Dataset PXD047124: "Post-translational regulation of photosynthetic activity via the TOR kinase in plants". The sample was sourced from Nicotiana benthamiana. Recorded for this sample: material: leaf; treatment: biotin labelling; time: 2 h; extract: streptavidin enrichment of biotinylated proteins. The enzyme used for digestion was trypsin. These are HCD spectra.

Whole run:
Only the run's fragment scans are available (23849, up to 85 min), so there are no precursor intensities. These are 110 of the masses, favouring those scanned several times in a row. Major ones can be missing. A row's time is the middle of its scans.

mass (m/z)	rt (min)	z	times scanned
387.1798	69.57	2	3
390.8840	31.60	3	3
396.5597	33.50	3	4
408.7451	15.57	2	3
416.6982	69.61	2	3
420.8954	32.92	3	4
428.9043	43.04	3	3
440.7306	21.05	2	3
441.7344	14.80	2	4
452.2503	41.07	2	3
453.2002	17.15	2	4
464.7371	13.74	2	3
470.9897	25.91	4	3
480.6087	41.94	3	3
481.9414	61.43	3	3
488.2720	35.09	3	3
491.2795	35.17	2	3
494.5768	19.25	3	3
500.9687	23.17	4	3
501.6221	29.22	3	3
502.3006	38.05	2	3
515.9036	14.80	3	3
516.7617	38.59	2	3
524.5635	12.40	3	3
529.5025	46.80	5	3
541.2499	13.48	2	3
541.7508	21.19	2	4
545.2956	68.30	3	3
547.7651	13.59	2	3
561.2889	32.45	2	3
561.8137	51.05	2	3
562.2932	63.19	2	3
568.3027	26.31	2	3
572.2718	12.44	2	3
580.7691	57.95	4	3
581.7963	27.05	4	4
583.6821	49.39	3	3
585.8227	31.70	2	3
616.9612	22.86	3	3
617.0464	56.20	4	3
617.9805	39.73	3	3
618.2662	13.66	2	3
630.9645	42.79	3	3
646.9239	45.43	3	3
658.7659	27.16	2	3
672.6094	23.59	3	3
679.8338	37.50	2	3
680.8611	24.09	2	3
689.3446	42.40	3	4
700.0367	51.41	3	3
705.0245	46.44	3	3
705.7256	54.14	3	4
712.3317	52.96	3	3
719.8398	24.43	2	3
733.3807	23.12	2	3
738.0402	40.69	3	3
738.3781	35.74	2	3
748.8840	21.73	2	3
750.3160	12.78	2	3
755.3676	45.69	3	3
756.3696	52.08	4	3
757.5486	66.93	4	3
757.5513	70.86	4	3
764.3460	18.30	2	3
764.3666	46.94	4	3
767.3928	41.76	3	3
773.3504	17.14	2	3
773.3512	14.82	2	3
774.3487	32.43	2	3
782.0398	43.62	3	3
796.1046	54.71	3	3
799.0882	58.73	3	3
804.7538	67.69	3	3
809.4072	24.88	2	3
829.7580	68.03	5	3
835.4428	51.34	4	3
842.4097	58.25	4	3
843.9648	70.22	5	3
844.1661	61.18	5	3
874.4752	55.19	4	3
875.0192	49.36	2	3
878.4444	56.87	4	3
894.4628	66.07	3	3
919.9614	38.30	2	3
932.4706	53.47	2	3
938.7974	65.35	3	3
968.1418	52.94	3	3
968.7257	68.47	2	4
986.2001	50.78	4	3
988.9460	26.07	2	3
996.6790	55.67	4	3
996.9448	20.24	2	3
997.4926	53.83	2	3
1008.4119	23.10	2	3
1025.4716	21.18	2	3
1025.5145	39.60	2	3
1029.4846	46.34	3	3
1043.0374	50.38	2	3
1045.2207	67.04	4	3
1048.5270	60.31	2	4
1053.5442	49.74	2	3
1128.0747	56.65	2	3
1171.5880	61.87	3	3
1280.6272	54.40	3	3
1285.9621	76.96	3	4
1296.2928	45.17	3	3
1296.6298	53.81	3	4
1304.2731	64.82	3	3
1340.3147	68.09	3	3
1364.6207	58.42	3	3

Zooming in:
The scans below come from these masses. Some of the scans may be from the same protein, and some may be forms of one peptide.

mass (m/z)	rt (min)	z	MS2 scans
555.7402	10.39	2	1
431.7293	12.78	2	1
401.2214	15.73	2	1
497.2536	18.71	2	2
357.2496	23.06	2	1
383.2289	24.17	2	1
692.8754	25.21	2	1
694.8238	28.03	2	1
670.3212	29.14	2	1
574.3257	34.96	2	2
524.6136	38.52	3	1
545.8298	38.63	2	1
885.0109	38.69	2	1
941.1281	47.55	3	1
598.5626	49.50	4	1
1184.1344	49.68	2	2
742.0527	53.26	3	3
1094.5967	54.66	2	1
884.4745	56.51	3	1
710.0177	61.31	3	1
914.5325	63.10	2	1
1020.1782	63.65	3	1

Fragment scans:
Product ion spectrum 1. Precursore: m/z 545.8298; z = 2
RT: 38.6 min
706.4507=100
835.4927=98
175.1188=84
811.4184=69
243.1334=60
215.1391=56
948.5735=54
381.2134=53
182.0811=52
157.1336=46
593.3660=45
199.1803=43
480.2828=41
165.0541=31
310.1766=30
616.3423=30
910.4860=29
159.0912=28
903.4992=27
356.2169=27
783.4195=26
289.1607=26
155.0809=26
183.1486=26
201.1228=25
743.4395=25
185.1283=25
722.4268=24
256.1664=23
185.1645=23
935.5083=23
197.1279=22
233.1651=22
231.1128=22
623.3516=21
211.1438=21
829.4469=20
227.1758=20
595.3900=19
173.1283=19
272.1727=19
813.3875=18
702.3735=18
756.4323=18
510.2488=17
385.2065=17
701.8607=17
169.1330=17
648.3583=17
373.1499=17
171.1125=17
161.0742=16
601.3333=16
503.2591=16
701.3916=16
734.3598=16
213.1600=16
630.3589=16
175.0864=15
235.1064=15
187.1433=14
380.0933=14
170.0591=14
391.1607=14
Match: AALELLVAYK - 99%
Matched peaks: b3 256.1664, y2 310.1766, internal LEL 356.2169, y3 381.2134, b4 385.2065, y4 480.2828, y5 593.3660, y6 706.4507, y7 835.4927, y8 948.5735

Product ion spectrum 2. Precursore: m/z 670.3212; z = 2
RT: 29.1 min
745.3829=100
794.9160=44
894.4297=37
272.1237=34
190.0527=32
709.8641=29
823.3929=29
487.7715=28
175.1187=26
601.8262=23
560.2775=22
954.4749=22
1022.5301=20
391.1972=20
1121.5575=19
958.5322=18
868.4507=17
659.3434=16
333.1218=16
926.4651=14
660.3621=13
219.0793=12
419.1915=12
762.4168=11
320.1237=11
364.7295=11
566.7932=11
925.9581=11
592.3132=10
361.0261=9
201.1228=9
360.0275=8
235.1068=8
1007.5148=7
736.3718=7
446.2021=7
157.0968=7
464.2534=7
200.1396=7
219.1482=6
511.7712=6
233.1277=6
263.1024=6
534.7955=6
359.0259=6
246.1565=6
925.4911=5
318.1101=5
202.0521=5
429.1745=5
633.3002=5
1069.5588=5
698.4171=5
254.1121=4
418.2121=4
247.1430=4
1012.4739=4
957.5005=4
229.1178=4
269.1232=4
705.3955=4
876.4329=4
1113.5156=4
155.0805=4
Match: [+42.0106]-M[+15.9949]QPYGIQGM[+15.9949]LK - 99%
Matched peaks: b1 190.0527, b2-CH4SO 254.1121, b2 318.1101, internal QGM[+15.9949] 333.1218, internal QPYG 446.2021, y4 464.2534, y9²⁺ 511.7712, y5 592.3132, y7-CH4SO 698.4171, y6 705.3955, y7-NH3 745.3829, y7 762.4168, y8 925.4911, y9-CH4SO 958.5322, y9 1022.5301

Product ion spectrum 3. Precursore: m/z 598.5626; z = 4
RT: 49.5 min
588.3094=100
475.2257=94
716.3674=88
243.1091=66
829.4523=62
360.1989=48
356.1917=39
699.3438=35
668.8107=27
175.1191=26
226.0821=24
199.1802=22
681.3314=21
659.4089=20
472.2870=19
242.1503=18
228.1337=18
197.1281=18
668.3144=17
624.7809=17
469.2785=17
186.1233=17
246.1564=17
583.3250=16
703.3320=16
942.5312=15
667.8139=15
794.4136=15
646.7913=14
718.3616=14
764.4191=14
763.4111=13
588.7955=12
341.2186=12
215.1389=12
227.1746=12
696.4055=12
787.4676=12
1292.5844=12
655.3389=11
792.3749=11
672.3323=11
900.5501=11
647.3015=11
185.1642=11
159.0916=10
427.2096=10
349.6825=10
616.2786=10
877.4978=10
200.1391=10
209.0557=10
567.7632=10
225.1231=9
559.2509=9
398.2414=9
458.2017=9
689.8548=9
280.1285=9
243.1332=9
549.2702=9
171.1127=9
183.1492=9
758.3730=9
Match: unknown

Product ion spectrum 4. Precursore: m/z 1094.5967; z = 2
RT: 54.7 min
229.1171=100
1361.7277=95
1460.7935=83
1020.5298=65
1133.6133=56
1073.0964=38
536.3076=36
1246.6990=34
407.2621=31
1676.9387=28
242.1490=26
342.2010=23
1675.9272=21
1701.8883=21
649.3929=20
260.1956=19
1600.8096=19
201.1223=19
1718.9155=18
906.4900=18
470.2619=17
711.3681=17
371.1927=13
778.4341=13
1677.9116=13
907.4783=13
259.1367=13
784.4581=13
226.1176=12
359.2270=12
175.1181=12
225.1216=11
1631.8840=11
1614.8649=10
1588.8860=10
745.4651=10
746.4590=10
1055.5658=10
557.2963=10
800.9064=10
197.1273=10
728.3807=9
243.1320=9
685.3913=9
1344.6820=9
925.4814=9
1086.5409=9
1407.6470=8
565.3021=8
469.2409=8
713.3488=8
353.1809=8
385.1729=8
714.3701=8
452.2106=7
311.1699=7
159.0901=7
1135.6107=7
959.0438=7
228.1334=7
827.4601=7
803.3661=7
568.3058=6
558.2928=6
Match: VELQSK[+43.0058]VDLLNQEIEFLK - 90%
Matched peaks: a2 201.1223, internal EL-H2O 225.1216, internal LN 228.1334, b2 229.1171, internal LQ 242.1490, internal EL 243.1320, internal SK[+43.0058] 259.1367, y2 260.1956, b3 342.2010, internal ELQ-H2O 353.1809, internal ELQ 371.1927, y3 407.2621, b4 470.2619, y4 536.3076, b5 557.2963, y5 649.3929, b6-NH3 711.3681, b6 728.3807, y6 778.4341, b7 827.4601, y7 906.4900, y8 1020.5298, b9 1055.5658, y9 1133.6133, y10 1246.6990, y11-NH3 1344.6820, y11 1361.7277, y12 1460.7935, y13-NH3 1614.8649, y13 1631.8840, y14-NH3 1701.8883, y14 1718.9155

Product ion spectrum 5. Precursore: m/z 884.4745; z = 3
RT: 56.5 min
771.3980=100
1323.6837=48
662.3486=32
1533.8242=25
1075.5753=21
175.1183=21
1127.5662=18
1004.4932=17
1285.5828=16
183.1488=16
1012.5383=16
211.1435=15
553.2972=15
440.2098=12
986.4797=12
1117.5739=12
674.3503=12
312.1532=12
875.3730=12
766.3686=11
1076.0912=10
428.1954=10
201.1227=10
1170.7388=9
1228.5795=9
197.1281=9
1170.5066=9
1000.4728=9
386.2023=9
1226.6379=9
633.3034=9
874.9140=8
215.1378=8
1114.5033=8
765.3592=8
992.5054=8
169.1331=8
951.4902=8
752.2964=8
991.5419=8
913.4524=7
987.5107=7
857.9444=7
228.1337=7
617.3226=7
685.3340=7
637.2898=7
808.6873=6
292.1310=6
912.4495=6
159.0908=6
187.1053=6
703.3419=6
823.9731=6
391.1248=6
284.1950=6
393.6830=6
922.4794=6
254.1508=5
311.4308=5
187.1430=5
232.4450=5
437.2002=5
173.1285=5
Match: VC[+57.0215]C[+57.0215]LGLTSLLPLPVDQLPGEALER at M+1 - 90%
Matched peaks: internal PV-CO 169.1331, internal SL-CO 173.1285, y1 175.1183, internal LP-CO 183.1488, internal LT-CO 187.1430, internal PV 197.1281, internal SL 201.1227, internal LP 211.1435, internal LT 215.1378, internal LGL 284.1950, internal PVD 312.1532, y7²⁺ 386.2023, internal PVDQ 440.2098, internal PVDQL 553.2972, y5 617.3226, y12²⁺ 662.3486, y6 674.3503, y7 771.3980, b9-H2O 986.4797, b9 1004.4932, y9 1012.5383, b10 1117.5739, y10 1127.5662, y11 1226.6379, y12 1323.6837, y14 1533.8242

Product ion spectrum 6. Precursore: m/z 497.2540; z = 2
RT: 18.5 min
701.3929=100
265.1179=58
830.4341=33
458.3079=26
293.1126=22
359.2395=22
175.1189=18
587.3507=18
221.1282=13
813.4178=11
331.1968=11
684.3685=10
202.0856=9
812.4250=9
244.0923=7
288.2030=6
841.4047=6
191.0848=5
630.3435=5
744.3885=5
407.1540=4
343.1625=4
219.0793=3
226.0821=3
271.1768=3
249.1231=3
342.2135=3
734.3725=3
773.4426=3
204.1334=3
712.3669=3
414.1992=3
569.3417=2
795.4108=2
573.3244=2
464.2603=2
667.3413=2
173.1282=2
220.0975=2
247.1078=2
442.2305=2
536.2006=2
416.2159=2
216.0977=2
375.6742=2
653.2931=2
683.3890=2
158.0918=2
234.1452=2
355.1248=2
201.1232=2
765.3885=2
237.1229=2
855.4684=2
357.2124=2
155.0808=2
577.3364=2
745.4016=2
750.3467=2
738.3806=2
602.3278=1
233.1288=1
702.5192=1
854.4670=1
Match: YENEVALR - 99%
Matched peaks: y1-NH3 158.0918, y1 175.1189, internal EN-CO 216.0977, internal EN-H2O 226.0821, internal EN 244.0923, a2 265.1179, y2-NH3 271.1768, y2 288.2030, b2 293.1126, y3-NH3 342.2135, internal NEV 343.1625, y3 359.2395, b3 407.1540, internal NEVA 414.1992, y4 458.3079, b4 536.2006, y5-H2O 569.3417, y5 587.3507, y6-H2O 683.3890, y6-NH3 684.3685, y6 701.3929, y7-H2O 812.4250, y7 830.4341

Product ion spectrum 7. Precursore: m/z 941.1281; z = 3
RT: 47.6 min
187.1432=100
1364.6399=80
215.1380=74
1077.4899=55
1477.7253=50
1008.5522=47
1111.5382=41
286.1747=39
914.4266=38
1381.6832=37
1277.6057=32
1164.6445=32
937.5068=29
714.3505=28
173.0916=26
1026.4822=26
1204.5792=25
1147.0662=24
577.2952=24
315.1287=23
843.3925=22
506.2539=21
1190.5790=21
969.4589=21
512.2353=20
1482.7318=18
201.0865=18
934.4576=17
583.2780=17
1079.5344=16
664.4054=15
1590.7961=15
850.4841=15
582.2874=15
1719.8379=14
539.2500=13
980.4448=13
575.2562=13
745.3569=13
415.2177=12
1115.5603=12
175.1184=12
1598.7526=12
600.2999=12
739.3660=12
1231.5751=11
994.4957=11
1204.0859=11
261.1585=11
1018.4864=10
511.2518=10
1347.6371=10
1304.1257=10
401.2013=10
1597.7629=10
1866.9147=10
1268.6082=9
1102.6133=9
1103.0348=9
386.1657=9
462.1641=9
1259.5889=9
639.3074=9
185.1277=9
Match: TLAENAGLNAM[+15.9949]EIISSLYAEHASGNTK - 99%
Matched peaks: y3-NH3²⁺ 173.0916, internal LA 185.1277, a2 187.1432, internal AE 201.0865, b2 215.1380, b3 286.1747, internal AEN 315.1287, internal AENA 386.1657, b4 415.2177, internal NAM[+15.9949]E 462.1641, y5 506.2539, b5-H2O 511.2518, b5-NH3 512.2353, y10²⁺ 539.2500, y6 577.2952, b6-H2O 582.2874, b6-NH3 583.2780, b6 600.2999, y12²⁺ 639.3074, y7 714.3505, y14²⁺ 739.3660, y8 843.3925, y9 914.4266, y18²⁺ 969.4589, y19²⁺ 1026.4822, y10 1077.4899, y21-CH4SO²⁺ 1079.5344, y21-NH3²⁺ 1103.0348, y21²⁺ 1111.5382, y22²⁺ 1147.0662, y11 1190.5790, y23²⁺ 1204.0859, y23²⁺ iso1 1204.5792, b12 1231.5751, y12-H2O 1259.5889, y24²⁺ 1268.6082, y12 1277.6057, y25²⁺ 1304.1257, y13-NH3 1347.6371, y13 1364.6399, y14 1477.7253, y15 1590.7961, y16 1719.8379, y17 1866.9147

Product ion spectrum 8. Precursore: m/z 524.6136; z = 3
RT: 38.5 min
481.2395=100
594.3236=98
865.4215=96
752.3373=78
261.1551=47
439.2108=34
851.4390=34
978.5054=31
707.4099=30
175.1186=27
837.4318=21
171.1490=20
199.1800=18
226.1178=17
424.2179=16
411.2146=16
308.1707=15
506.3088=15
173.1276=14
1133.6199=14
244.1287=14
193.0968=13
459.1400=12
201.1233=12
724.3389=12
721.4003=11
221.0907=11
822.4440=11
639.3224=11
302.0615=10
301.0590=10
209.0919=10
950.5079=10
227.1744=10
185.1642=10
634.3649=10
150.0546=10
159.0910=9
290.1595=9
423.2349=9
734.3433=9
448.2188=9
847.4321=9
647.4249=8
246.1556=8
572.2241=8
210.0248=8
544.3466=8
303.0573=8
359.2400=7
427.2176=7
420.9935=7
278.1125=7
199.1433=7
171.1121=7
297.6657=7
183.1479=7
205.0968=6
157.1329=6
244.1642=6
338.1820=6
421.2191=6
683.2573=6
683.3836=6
Match: MGLHPSEIIIGYNK - 99%
Matched peaks: internal GL 171.1121, internal GY-CO 193.0968, internal II-CO 199.1800, internal GY 221.0907, internal II 227.1744, y2-NH3 244.1287, y2 261.1551, internal YN 278.1125, y5²⁺ 297.6657, internal GLH 308.1707, a4 411.2146, y3 424.2179, internal PSEI 427.2176, b4 439.2108, internal IGYN 448.2188, y4 481.2395, y5 594.3236, y12-H2O²⁺ 683.3836, y6 707.4099, a7 724.3389, b7 752.3373, a8 837.4318, b8 865.4215, a9 950.5079, b9 978.5054, y10 1133.6199

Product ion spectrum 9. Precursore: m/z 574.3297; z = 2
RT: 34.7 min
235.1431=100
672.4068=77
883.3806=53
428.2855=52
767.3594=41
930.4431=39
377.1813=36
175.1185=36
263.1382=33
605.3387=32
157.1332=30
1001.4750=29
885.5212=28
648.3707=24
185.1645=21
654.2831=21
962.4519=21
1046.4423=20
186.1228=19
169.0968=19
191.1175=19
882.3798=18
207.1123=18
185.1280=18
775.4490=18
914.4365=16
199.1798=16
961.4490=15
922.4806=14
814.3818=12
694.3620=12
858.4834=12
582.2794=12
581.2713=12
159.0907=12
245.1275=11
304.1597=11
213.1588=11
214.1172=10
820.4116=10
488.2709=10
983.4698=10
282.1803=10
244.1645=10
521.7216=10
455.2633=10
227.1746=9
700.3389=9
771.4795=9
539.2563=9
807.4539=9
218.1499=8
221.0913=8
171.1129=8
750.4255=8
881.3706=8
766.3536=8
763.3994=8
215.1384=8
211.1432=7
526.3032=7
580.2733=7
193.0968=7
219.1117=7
Match: YVNVPFPIAK - 98%
Matched peaks: y2 218.1499, a2 235.1431, b2-H2O 245.1275, b2 263.1382, internal PIA 282.1803, b3 377.1813, y4 428.2855, internal PFPI 455.2633, internal PFPIA 526.3032, y6 672.4068, y7 771.4795, y8 885.5212

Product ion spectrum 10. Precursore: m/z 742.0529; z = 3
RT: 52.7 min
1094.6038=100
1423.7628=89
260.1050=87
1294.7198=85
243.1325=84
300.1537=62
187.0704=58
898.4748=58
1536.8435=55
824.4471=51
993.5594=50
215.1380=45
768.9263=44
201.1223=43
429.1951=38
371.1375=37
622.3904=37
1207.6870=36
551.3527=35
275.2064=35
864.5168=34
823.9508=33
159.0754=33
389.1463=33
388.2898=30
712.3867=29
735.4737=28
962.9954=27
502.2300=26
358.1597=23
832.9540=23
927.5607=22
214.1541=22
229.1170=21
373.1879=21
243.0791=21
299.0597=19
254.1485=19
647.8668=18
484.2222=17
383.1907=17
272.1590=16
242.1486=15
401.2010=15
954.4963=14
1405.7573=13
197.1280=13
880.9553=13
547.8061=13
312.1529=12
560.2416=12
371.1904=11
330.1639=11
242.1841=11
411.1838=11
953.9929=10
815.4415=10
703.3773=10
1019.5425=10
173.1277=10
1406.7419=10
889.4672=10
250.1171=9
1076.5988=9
Match: ADLEMQIESLTEELAYLKK - 99%
Matched peaks: a2 159.0754, internal SL-CO 173.1277, b2 187.0704, internal LT-H2O 197.1280, internal SL 201.1223, internal QI-CO 214.1541, internal LT 215.1380, internal DL 229.1170, internal QI 242.1486, internal LK 242.1841, internal LE 243.1325, internal MQ 260.1050, a3 272.1590, y2 275.2064, b3 300.1537, internal IES-H2O 312.1529, internal IES 330.1639, internal DLE 358.1597, internal EMQ-H2O 371.1375, internal QIE 371.1904, internal MQI 373.1879, y3 388.2898, internal EMQ 389.1463, a4 401.2010, b4-H2O 411.1838, b4 429.1951, internal LEMQ 502.2300, y9²⁺ 547.8061, y4 551.3527, b5 560.2416, y5 622.3904, y11²⁺ 647.8668, y12-H2O²⁺ 703.3773, y12²⁺ 712.3867, y6 735.4737, y13²⁺ 768.9263, y14-H2O²⁺ 823.9508, y14-NH3²⁺ 824.4471, y14²⁺ 832.9540, y7 864.5168, y15-H2O²⁺ 889.4672, y15²⁺ 898.4748, y16-H2O²⁺ 953.9929, y16-H2O²⁺ iso1 954.4963, y16²⁺ 962.9954, y8 993.5594, y17²⁺ 1019.5425, y9-H2O 1076.5988, y9 1094.6038, y10 1207.6870, y11 1294.7198, y12-H2O 1405.7573, y12-NH3 1406.7419, y12 1423.7628, y13 1536.8435

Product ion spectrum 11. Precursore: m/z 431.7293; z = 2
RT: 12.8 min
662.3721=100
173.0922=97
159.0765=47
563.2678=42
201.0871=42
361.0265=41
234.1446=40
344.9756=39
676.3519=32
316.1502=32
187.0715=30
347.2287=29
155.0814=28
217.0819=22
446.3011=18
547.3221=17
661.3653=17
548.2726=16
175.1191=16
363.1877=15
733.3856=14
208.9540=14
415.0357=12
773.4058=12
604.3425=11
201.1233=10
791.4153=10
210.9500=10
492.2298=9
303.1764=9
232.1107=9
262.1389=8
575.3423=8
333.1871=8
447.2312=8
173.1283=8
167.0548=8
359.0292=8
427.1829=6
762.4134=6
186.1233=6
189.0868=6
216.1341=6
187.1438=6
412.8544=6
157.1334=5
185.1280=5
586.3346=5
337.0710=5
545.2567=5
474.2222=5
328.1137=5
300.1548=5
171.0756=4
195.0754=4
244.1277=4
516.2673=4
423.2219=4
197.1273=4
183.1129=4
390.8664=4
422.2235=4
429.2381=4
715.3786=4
Match: AESEVLSK - 99%
Matched peaks: a2 173.0922, b2 201.0871, y2-H2O 216.1341, y2 234.1446, internal SEV 316.1502, y3 347.2287, internal SEVL 429.2381, y4 446.3011, y5 575.3423, y6 662.3721, y7-H2O 773.4058, y7 791.4153
Further peaks fit a co-eluting peptide: DALAETDK [z=2] - b2 187.0715, y2 262.1389, b3 300.1548, y3 363.1877, y4 492.2298, y5 563.2678, y6 676.3519

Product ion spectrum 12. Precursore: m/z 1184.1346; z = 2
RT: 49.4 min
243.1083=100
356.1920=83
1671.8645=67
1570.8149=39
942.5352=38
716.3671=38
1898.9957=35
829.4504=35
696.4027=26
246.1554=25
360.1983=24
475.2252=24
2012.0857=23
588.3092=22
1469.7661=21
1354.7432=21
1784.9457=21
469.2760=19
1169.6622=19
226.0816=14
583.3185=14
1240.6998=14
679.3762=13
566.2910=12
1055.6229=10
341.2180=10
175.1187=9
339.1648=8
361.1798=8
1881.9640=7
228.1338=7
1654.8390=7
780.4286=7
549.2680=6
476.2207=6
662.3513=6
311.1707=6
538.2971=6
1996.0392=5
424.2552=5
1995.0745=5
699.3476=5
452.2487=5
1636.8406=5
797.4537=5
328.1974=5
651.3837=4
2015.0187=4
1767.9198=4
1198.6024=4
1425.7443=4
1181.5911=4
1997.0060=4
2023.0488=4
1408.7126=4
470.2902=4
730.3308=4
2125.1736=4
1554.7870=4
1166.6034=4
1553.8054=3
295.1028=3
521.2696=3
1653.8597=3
Match: NQILNLTTDNANILLQIDNAR - 99%
Matched peaks: y1 175.1187, b2-NH3 226.0816, internal LN 228.1338, b2 243.1083, y2 246.1554, a3 328.1974, b3-NH3 339.1648, internal ILN 341.2180, b3 356.1920, y3 360.1983, b4-NH3 452.2487, b4 469.2760, y4 475.2252, b5-NH3 566.2910, b5 583.3185, y5 588.3092, b6-NH3 679.3762, b6 696.4027, y6-NH3 699.3476, y6 716.3671, b7-NH3 780.4286, b7 797.4537, y7 829.4504, y8 942.5352, y9 1055.6229, y10 1169.6622, b11 1198.6024, y11 1240.6998, y12 1354.7432, b13-NH3 1408.7126, y13 1469.7661, y14 1570.8149, y15-H2O 1653.8597, y15-NH3 1654.8390, y15 1671.8645, y16-NH3 1767.9198, y16 1784.9457, y17-NH3 1881.9640, y17 1898.9957, y18 2012.0857, y19 2125.1736

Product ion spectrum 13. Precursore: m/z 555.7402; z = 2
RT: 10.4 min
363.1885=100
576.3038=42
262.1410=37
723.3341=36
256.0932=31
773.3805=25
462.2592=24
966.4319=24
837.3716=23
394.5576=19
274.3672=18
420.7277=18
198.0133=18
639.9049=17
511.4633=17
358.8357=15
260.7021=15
Match: GSENM[+15.9949]NVTDK - 99%
Matched peaks: b3-H2O 256.0932, y2 262.1410, y3 363.1885, y4 462.2592, y5 576.3038, y6 723.3341, y7-CH4SO 773.3805, y7 837.3716, y8 966.4319

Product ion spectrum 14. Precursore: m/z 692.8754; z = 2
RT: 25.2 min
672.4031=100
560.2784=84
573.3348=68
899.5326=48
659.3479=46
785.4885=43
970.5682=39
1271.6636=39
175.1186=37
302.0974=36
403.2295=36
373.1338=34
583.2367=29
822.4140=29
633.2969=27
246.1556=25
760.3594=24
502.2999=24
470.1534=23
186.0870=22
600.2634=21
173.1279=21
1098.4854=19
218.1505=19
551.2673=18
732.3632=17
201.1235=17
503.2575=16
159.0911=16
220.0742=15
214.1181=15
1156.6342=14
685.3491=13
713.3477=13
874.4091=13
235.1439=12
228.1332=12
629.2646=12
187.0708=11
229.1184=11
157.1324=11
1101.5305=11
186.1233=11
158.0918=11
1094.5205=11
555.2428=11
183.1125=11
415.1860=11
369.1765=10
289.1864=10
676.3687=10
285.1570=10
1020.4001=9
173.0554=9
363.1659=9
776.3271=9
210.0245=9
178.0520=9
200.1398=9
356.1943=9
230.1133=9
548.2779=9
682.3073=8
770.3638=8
Match: IN[+0.9840]GEANIVAVNAAK - 99%
Matched peaks: internal AN-CO 158.0918, internal N[+0.9840]G 173.0554, internal AN 186.0870, internal VN-CO 186.1233, internal GE 187.0708, y2-H2O 200.1398, a2 201.1235, internal VN 214.1181, y2 218.1505, internal NI 228.1332, b2 229.1184, internal AVN 285.1570, y3 289.1864, internal N[+0.9840]GE 302.0974, internal AVNA 356.1943, internal N[+0.9840]GEA 373.1338, y4 403.2295, b4 415.1860, y5 502.2999, y6 573.3348, b6-NH3 583.2367, b6 600.2634, y7 672.4031, a7 685.3491, b7 713.3477, y8 785.4885, y9 899.5326, y10 970.5682, y12 1156.6342, y13 1271.6636

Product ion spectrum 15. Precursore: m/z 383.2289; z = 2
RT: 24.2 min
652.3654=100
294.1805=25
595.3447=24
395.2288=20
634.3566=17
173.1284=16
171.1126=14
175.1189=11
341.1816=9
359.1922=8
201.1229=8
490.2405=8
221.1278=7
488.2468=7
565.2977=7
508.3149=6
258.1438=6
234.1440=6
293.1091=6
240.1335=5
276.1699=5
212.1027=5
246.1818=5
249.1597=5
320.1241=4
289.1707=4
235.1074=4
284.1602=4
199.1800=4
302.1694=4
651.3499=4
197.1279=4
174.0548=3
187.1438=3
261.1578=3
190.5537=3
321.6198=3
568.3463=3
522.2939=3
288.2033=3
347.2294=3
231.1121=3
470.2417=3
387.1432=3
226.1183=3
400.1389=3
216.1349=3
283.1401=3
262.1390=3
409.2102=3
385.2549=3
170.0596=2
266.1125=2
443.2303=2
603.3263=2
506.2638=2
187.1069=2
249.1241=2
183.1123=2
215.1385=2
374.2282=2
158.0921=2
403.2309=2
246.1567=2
Match: LGSLTFK - 98%
Matched peaks: b2 171.1126, internal SL-CO 173.1284, internal SL-H2O 183.1123, internal LT-CO 187.1438, internal LT-H2O 197.1279, internal SL 201.1229, internal LT 215.1385, internal TF-CO 221.1278, internal TF-H2O 231.1121, b3-H2O 240.1335, internal TF 249.1241, b3 258.1438, y2-H2O 276.1699, internal SLT-H2O 284.1602, y5-H2O²⁺ 289.1707, y2 294.1805, internal SLT 302.1694, internal GSLT 359.1922, y3 395.2288, y4 508.3149, y5 595.3447, y6-H2O 634.3566, y6 652.3654

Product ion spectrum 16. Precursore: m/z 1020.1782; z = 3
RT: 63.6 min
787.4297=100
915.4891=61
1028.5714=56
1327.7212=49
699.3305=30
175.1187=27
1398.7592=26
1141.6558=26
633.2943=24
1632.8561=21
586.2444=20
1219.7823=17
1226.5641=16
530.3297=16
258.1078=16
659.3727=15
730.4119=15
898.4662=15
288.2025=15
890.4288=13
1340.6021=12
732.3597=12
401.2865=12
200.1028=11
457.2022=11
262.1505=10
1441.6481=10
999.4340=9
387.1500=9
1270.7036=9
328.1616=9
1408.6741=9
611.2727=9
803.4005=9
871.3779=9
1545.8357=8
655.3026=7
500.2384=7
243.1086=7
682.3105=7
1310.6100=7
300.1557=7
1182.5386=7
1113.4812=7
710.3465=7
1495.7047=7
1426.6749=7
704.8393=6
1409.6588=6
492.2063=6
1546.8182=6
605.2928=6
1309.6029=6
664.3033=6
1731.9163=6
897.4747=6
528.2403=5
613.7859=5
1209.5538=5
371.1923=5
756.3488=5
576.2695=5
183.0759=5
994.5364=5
Match: AQQEEIGDGANLTVSFAGELLQGAEELIR - 99%
Matched peaks: y1 175.1187, b2-NH3 183.0759, b2 200.1028, internal GAN 243.1086, internal QE 258.1078, y2 288.2025, internal EIG 300.1557, b3 328.1616, internal AGEL 371.1923, internal QEE 387.1500, y3 401.2865, b4 457.2022, internal QEEI 500.2384, y4 530.3297, b5 586.2444, y5 659.3727, b6 699.3305, y6 730.4119, b7 756.3488, y7 787.4297, b8 871.3779, y8-H2O 897.4747, y8-NH3 898.4662, y8 915.4891, b10 999.4340, y9 1028.5714, b11 1113.4812, y10 1141.6558, b12 1226.5641, y11 1270.7036, b13-H2O 1309.6029, b13-H2O iso1 1310.6100, y12 1327.7212, y13 1398.7592, b14-H2O 1408.6741, b14-NH3 1409.6588, b14 1426.6749, b15-H2O 1495.7047, y14 1545.8357, y15 1632.8561, y16 1731.9163

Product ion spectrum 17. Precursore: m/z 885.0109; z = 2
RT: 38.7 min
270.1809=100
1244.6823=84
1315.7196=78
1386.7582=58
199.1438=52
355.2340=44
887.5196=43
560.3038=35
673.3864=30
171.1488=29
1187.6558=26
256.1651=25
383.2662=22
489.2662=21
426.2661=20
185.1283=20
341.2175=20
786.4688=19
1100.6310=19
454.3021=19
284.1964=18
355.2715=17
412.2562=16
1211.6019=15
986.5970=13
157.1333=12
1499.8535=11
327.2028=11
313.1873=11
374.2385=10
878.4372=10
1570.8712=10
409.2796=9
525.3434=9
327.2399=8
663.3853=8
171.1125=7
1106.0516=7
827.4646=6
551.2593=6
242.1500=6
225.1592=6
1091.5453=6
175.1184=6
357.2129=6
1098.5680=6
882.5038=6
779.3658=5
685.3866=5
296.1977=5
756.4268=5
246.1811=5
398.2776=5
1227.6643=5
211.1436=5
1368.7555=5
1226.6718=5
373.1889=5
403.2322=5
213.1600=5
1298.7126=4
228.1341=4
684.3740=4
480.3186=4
Match: VVALAAGSNVTLLADQVK - 99%
Matched peaks: internal AL-CO 157.1333, internal VA 171.1125, a2 171.1488, internal AL 185.1283, b2 199.1438, internal QV 228.1341, y2 246.1811, internal ALA 256.1651, b3 270.1809, internal VAL 284.1964, internal LAAG 313.1873, internal ALAA 327.2028, internal VALA 355.2340, a4 355.2715, y3-NH3 357.2129, y3 374.2385, b4 383.2662, b5 454.3021, y4 489.2662, b6 525.3434, y5 560.3038, y6 673.3864, y7 786.4688, b10 882.5038, y8 887.5196, y10 1100.6310, y11 1187.6558, y12-H2O 1226.6718, y12-NH3 1227.6643, y12 1244.6823, y13 1315.7196, y14-H2O 1368.7555, y14 1386.7582, y15 1499.8535, y16 1570.8712

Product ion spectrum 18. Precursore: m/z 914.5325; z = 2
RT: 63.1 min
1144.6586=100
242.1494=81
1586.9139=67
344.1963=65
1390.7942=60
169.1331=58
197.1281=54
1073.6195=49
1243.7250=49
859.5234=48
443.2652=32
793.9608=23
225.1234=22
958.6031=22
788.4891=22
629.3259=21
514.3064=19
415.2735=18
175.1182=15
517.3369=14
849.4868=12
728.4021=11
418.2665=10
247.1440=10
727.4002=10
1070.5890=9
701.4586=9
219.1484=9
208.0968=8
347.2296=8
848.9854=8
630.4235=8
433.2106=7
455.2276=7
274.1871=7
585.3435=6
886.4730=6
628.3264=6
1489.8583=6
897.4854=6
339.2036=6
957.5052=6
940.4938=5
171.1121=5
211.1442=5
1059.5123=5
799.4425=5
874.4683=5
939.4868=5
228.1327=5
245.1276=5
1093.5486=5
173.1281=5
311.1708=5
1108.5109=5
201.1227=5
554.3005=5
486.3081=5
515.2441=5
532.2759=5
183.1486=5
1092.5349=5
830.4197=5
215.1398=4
Match: IQPVFVADVASAIVASLK - 99%
Matched peaks: internal PV-CO 169.1331, internal VA 171.1121, internal SL-CO 173.1281, internal PV 197.1281, internal SL 201.1227, internal VF-CO 219.1484, b2-NH3 225.1234, b2 242.1494, internal VF 247.1440, b3 339.2036, internal PVF 344.1963, y3 347.2296, y4 418.2665, internal FVAD 433.2106, internal PVFV 443.2652, internal PVFVA 514.3064, y5 517.3369, b5 585.3435, internal PVFVAD 629.3259, y6 630.4235, y7 701.4586, y8 788.4891, y16²⁺ 793.9608, y17-H2O²⁺ 848.9854, y17-NH3²⁺ 849.4868, y9 859.5234, y10 958.6031, y11 1073.6195, y12 1144.6586, y13 1243.7250, y14 1390.7942, y15 1489.8583, y16 1586.9139

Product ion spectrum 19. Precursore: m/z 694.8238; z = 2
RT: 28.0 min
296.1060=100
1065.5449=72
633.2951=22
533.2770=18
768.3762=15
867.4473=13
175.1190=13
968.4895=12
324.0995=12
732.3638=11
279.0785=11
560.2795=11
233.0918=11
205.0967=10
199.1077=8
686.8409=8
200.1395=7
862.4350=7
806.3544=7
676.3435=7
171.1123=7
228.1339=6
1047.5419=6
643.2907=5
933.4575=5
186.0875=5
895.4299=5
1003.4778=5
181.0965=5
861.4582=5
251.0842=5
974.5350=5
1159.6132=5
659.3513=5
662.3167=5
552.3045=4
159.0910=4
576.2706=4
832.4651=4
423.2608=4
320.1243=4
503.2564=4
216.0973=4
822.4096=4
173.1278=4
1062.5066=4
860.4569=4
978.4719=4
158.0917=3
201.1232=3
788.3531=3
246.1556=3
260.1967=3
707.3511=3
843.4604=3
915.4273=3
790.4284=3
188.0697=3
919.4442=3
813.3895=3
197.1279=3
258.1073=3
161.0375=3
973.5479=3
Match: C[+57.0215]YPTVSEEYLK - 99%
Matched peaks: internal PT-CO 171.1123, internal TV-CO 173.1278, internal PT-H2O 181.0965, internal PT 199.1077, internal TV 201.1232, y2 260.1967, a2 296.1060, b2 324.0995, y3 423.2608, y9²⁺ 533.2770, y4 552.3045, internal PTVSEE 643.2907, y6 768.3762, y7 867.4473, y8 968.4895, y9-H2O 1047.5419, y9 1065.5449

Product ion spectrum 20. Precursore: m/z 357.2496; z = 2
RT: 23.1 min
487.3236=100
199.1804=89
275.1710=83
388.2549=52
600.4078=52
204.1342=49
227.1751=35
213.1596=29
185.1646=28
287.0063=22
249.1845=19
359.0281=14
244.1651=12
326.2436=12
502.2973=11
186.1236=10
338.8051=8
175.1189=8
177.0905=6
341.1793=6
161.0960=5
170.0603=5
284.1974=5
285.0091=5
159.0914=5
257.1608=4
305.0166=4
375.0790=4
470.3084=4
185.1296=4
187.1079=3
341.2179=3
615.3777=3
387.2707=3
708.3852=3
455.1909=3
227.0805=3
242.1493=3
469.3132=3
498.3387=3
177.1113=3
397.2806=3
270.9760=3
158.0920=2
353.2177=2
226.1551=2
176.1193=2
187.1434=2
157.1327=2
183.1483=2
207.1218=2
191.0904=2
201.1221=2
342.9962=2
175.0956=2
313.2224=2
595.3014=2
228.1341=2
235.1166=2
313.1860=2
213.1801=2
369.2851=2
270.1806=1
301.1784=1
Match: ILVLAGK - 99%
Matched peaks: internal LA-CO 157.1327, internal LA 185.1296, internal LV-CO 185.1646, y2-H2O 186.1236, y2-NH3 187.1079, a2 199.1804, y2 204.1342, internal LV 213.1596, b2 227.1751, internal LAG 242.1493, y5²⁺ 244.1651, y3-H2O 257.1608, y3 275.1710, internal VLA 284.1974, b3 326.2436, internal VLAG 341.2179, y4 388.2549, internal LVLA 397.2806, y5 487.3236, y6 600.4078

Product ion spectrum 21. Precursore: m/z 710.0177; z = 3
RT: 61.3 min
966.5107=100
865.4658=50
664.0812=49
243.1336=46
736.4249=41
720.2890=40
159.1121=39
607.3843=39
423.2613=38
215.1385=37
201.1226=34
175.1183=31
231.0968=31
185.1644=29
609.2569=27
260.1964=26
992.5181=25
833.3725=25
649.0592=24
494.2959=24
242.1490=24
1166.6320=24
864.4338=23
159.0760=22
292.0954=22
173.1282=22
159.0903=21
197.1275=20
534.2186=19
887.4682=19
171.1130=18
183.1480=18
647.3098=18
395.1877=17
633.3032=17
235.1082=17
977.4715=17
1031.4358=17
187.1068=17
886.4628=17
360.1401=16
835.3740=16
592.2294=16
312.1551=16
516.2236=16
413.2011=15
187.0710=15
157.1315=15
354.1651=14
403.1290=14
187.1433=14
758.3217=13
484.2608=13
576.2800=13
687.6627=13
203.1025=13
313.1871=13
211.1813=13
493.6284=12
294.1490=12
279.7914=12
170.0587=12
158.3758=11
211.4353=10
Match: ADLEM[+31.9898]QIESLTEELAYLK - 85%; or other - 15%
Matched peaks: a2 159.0760, b2 187.0710, y2 260.1964, internal TEE 360.1401, y3 423.2613, y4 494.2959, b5 592.2294, y5 607.3843, b6 720.2890, y6 736.4249, b7 833.3725, y7 865.4658, y8 966.5107, b9-H2O 1031.4358, y10 1166.6320

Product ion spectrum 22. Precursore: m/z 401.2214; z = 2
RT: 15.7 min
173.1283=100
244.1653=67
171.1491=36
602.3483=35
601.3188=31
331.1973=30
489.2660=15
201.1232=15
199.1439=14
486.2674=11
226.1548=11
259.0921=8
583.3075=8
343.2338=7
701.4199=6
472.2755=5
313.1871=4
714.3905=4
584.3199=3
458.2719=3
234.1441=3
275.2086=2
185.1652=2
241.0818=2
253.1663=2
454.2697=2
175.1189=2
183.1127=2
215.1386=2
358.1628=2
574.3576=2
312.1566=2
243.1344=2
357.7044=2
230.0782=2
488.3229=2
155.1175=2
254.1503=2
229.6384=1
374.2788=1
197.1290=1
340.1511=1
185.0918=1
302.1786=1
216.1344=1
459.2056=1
Match: SLEEVPK - 98%
Matched peaks: a2 173.1283, b2-H2O 183.1127, internal VP 197.1290, b2 201.1232, internal LE-CO 215.1386, y2-H2O 226.1548, internal EE-H2O 241.0818, internal LE 243.1344, y2 244.1653, internal EE 259.0921, b3-H2O 312.1566, internal EEV-H2O 340.1511, y3 343.2338, y6²⁺ 357.7044, internal EEV 358.1628, y4-H2O 454.2697, b4 459.2056, y4 472.2755, y5-H2O 583.3075, y5 601.3188

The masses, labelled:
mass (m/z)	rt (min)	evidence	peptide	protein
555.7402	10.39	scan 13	GSENM[+15.9949]NVTDK	CCT-theta (A0A1U7XZX0)
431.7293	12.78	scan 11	AESEVLSK	Uncharacterized protein At1g32220, chloroplastic isoform X1 (A0A1U7VIT2)
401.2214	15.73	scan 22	SLEEVPK	Biotin carboxyl carrier protein of acetyl-CoA carboxylase (A0A1U7XZP5)
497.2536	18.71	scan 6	YENEVALR	KRT10 of Homo sapiens (or a close relative), a contaminant
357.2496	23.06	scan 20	ILVLAGK	CCT-theta (A0A1U7XZX0)
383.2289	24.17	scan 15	LGSLTFK	1-deoxy-D-xylulose-5-phosphate reductoisomerase (A0A1U7W774)
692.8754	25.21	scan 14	IN[+0.9840]GEANIVAVNAAK	Uncharacterized protein At1g32220, chloroplastic isoform X1 (A0A1U7VIT2)
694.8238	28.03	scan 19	C[+57.0215]YPTVSEEYLK	APX
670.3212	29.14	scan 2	[+42.0106]-M[+15.9949]QPYGIQGM[+15.9949]LK	CCT-theta (A0A1U7XZX0)
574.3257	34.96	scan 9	YVNVPFPIAK	NADH dehydrogenase [ubiquinone] 1 alpha subcomplex subunit 9, mitochondrial-like (A0A1U7VQ10)
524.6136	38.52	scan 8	MGLHPSEIIIGYNK	CCT-theta (A0A1U7XZX0)
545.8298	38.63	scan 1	AALELLVAYK	Probable importin-7 homolog (A0A1U7Y280)
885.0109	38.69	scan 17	VVALAAGSNVTLLADQVK	1-deoxy-D-xylulose-5-phosphate reductoisomerase (A0A1U7W774)
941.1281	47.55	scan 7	TLAENAGLNAM[+15.9949]EIISSLYAEHASGNTK	CCT-theta (A0A1U7XZX0)
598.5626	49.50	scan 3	not assigned	-
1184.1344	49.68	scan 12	NQILNLTTDNANILLQIDNAR	KRT10 of Homo sapiens (or a close relative), a contaminant
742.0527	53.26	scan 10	ADLEMQIESLTEELAYLKK	KRT10 of Homo sapiens (or a close relative), a contaminant
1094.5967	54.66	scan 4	VELQSK[+43.0058]VDLLNQEIEFLK	KRT2 of Homo sapiens (or a close relative), a contaminant
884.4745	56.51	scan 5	VC[+57.0215]C[+57.0215]LGLTSLLPLPVDQLPGEALER at M+1	Probable importin-7 homolog (A0A1U7Y280)
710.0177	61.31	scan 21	ADLEM[+31.9898]QIESLTEELAYLK	KRT10 of Homo sapiens (or a close relative), a contaminant
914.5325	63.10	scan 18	IQPVFVADVASAIVASLK	NADH dehydrogenase [ubiquinone] 1 alpha subcomplex subunit 9, mitochondrial-like (A0A1U7VQ10)
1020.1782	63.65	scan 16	AQQEEIGDGANLTVSFAGELLQGAEELIR	CCT-theta (A0A1U7XZX0)

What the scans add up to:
- Scans 1 and 5: 2 peptides of Probable importin-7 homolog (LOC104242680, A0A1U7Y280, Nicotiana sylvestris). These scans cover residues 844-867 and 871-880 of its 1035 residues.
- Scans 2, 7, 8, 13, 16 and 20: 6 peptides of CCT-theta (LOC104241930, A0A1U7XZX0, Nicotiana sylvestris). These scans cover residues 1-11, 80-129, 145-154 and 449-475 of its 541 residues.
- Scans 6, 10, 12 and 21: 4 peptides of Keratin, type I cytoskeletal 10 (KRT10, P13645, Homo sapiens), a common contaminant. These scans cover residues 208-228, 238-245 and 267-285 of its 584 residues.
- Scans 9 and 18: 2 peptides of NADH dehydrogenase [ubiquinone] 1 alpha subcomplex subunit 9, mitochondrial-like (LOC104215773, A0A1U7VQ10, Nicotiana sylvestris). These scans cover residues 248-265 and 302-311 of its 314 residues.
- Scans 11 and 14: 2 peptides of Uncharacterized protein At1g32220, chloroplastic isoform X1 (LOC104217642, A0A1U7VIT2, Nicotiana sylvestris). These scans cover residues 159-172 and 205-212 of its 309 residues.
- Scans 15 and 17: 2 peptides of 1-deoxy-D-xylulose-5-phosphate reductoisomerase (LOC104224492, A0A1U7W774, Nicotiana sylvestris). These scans cover residues 105-122 and 370-376 of its 473 residues.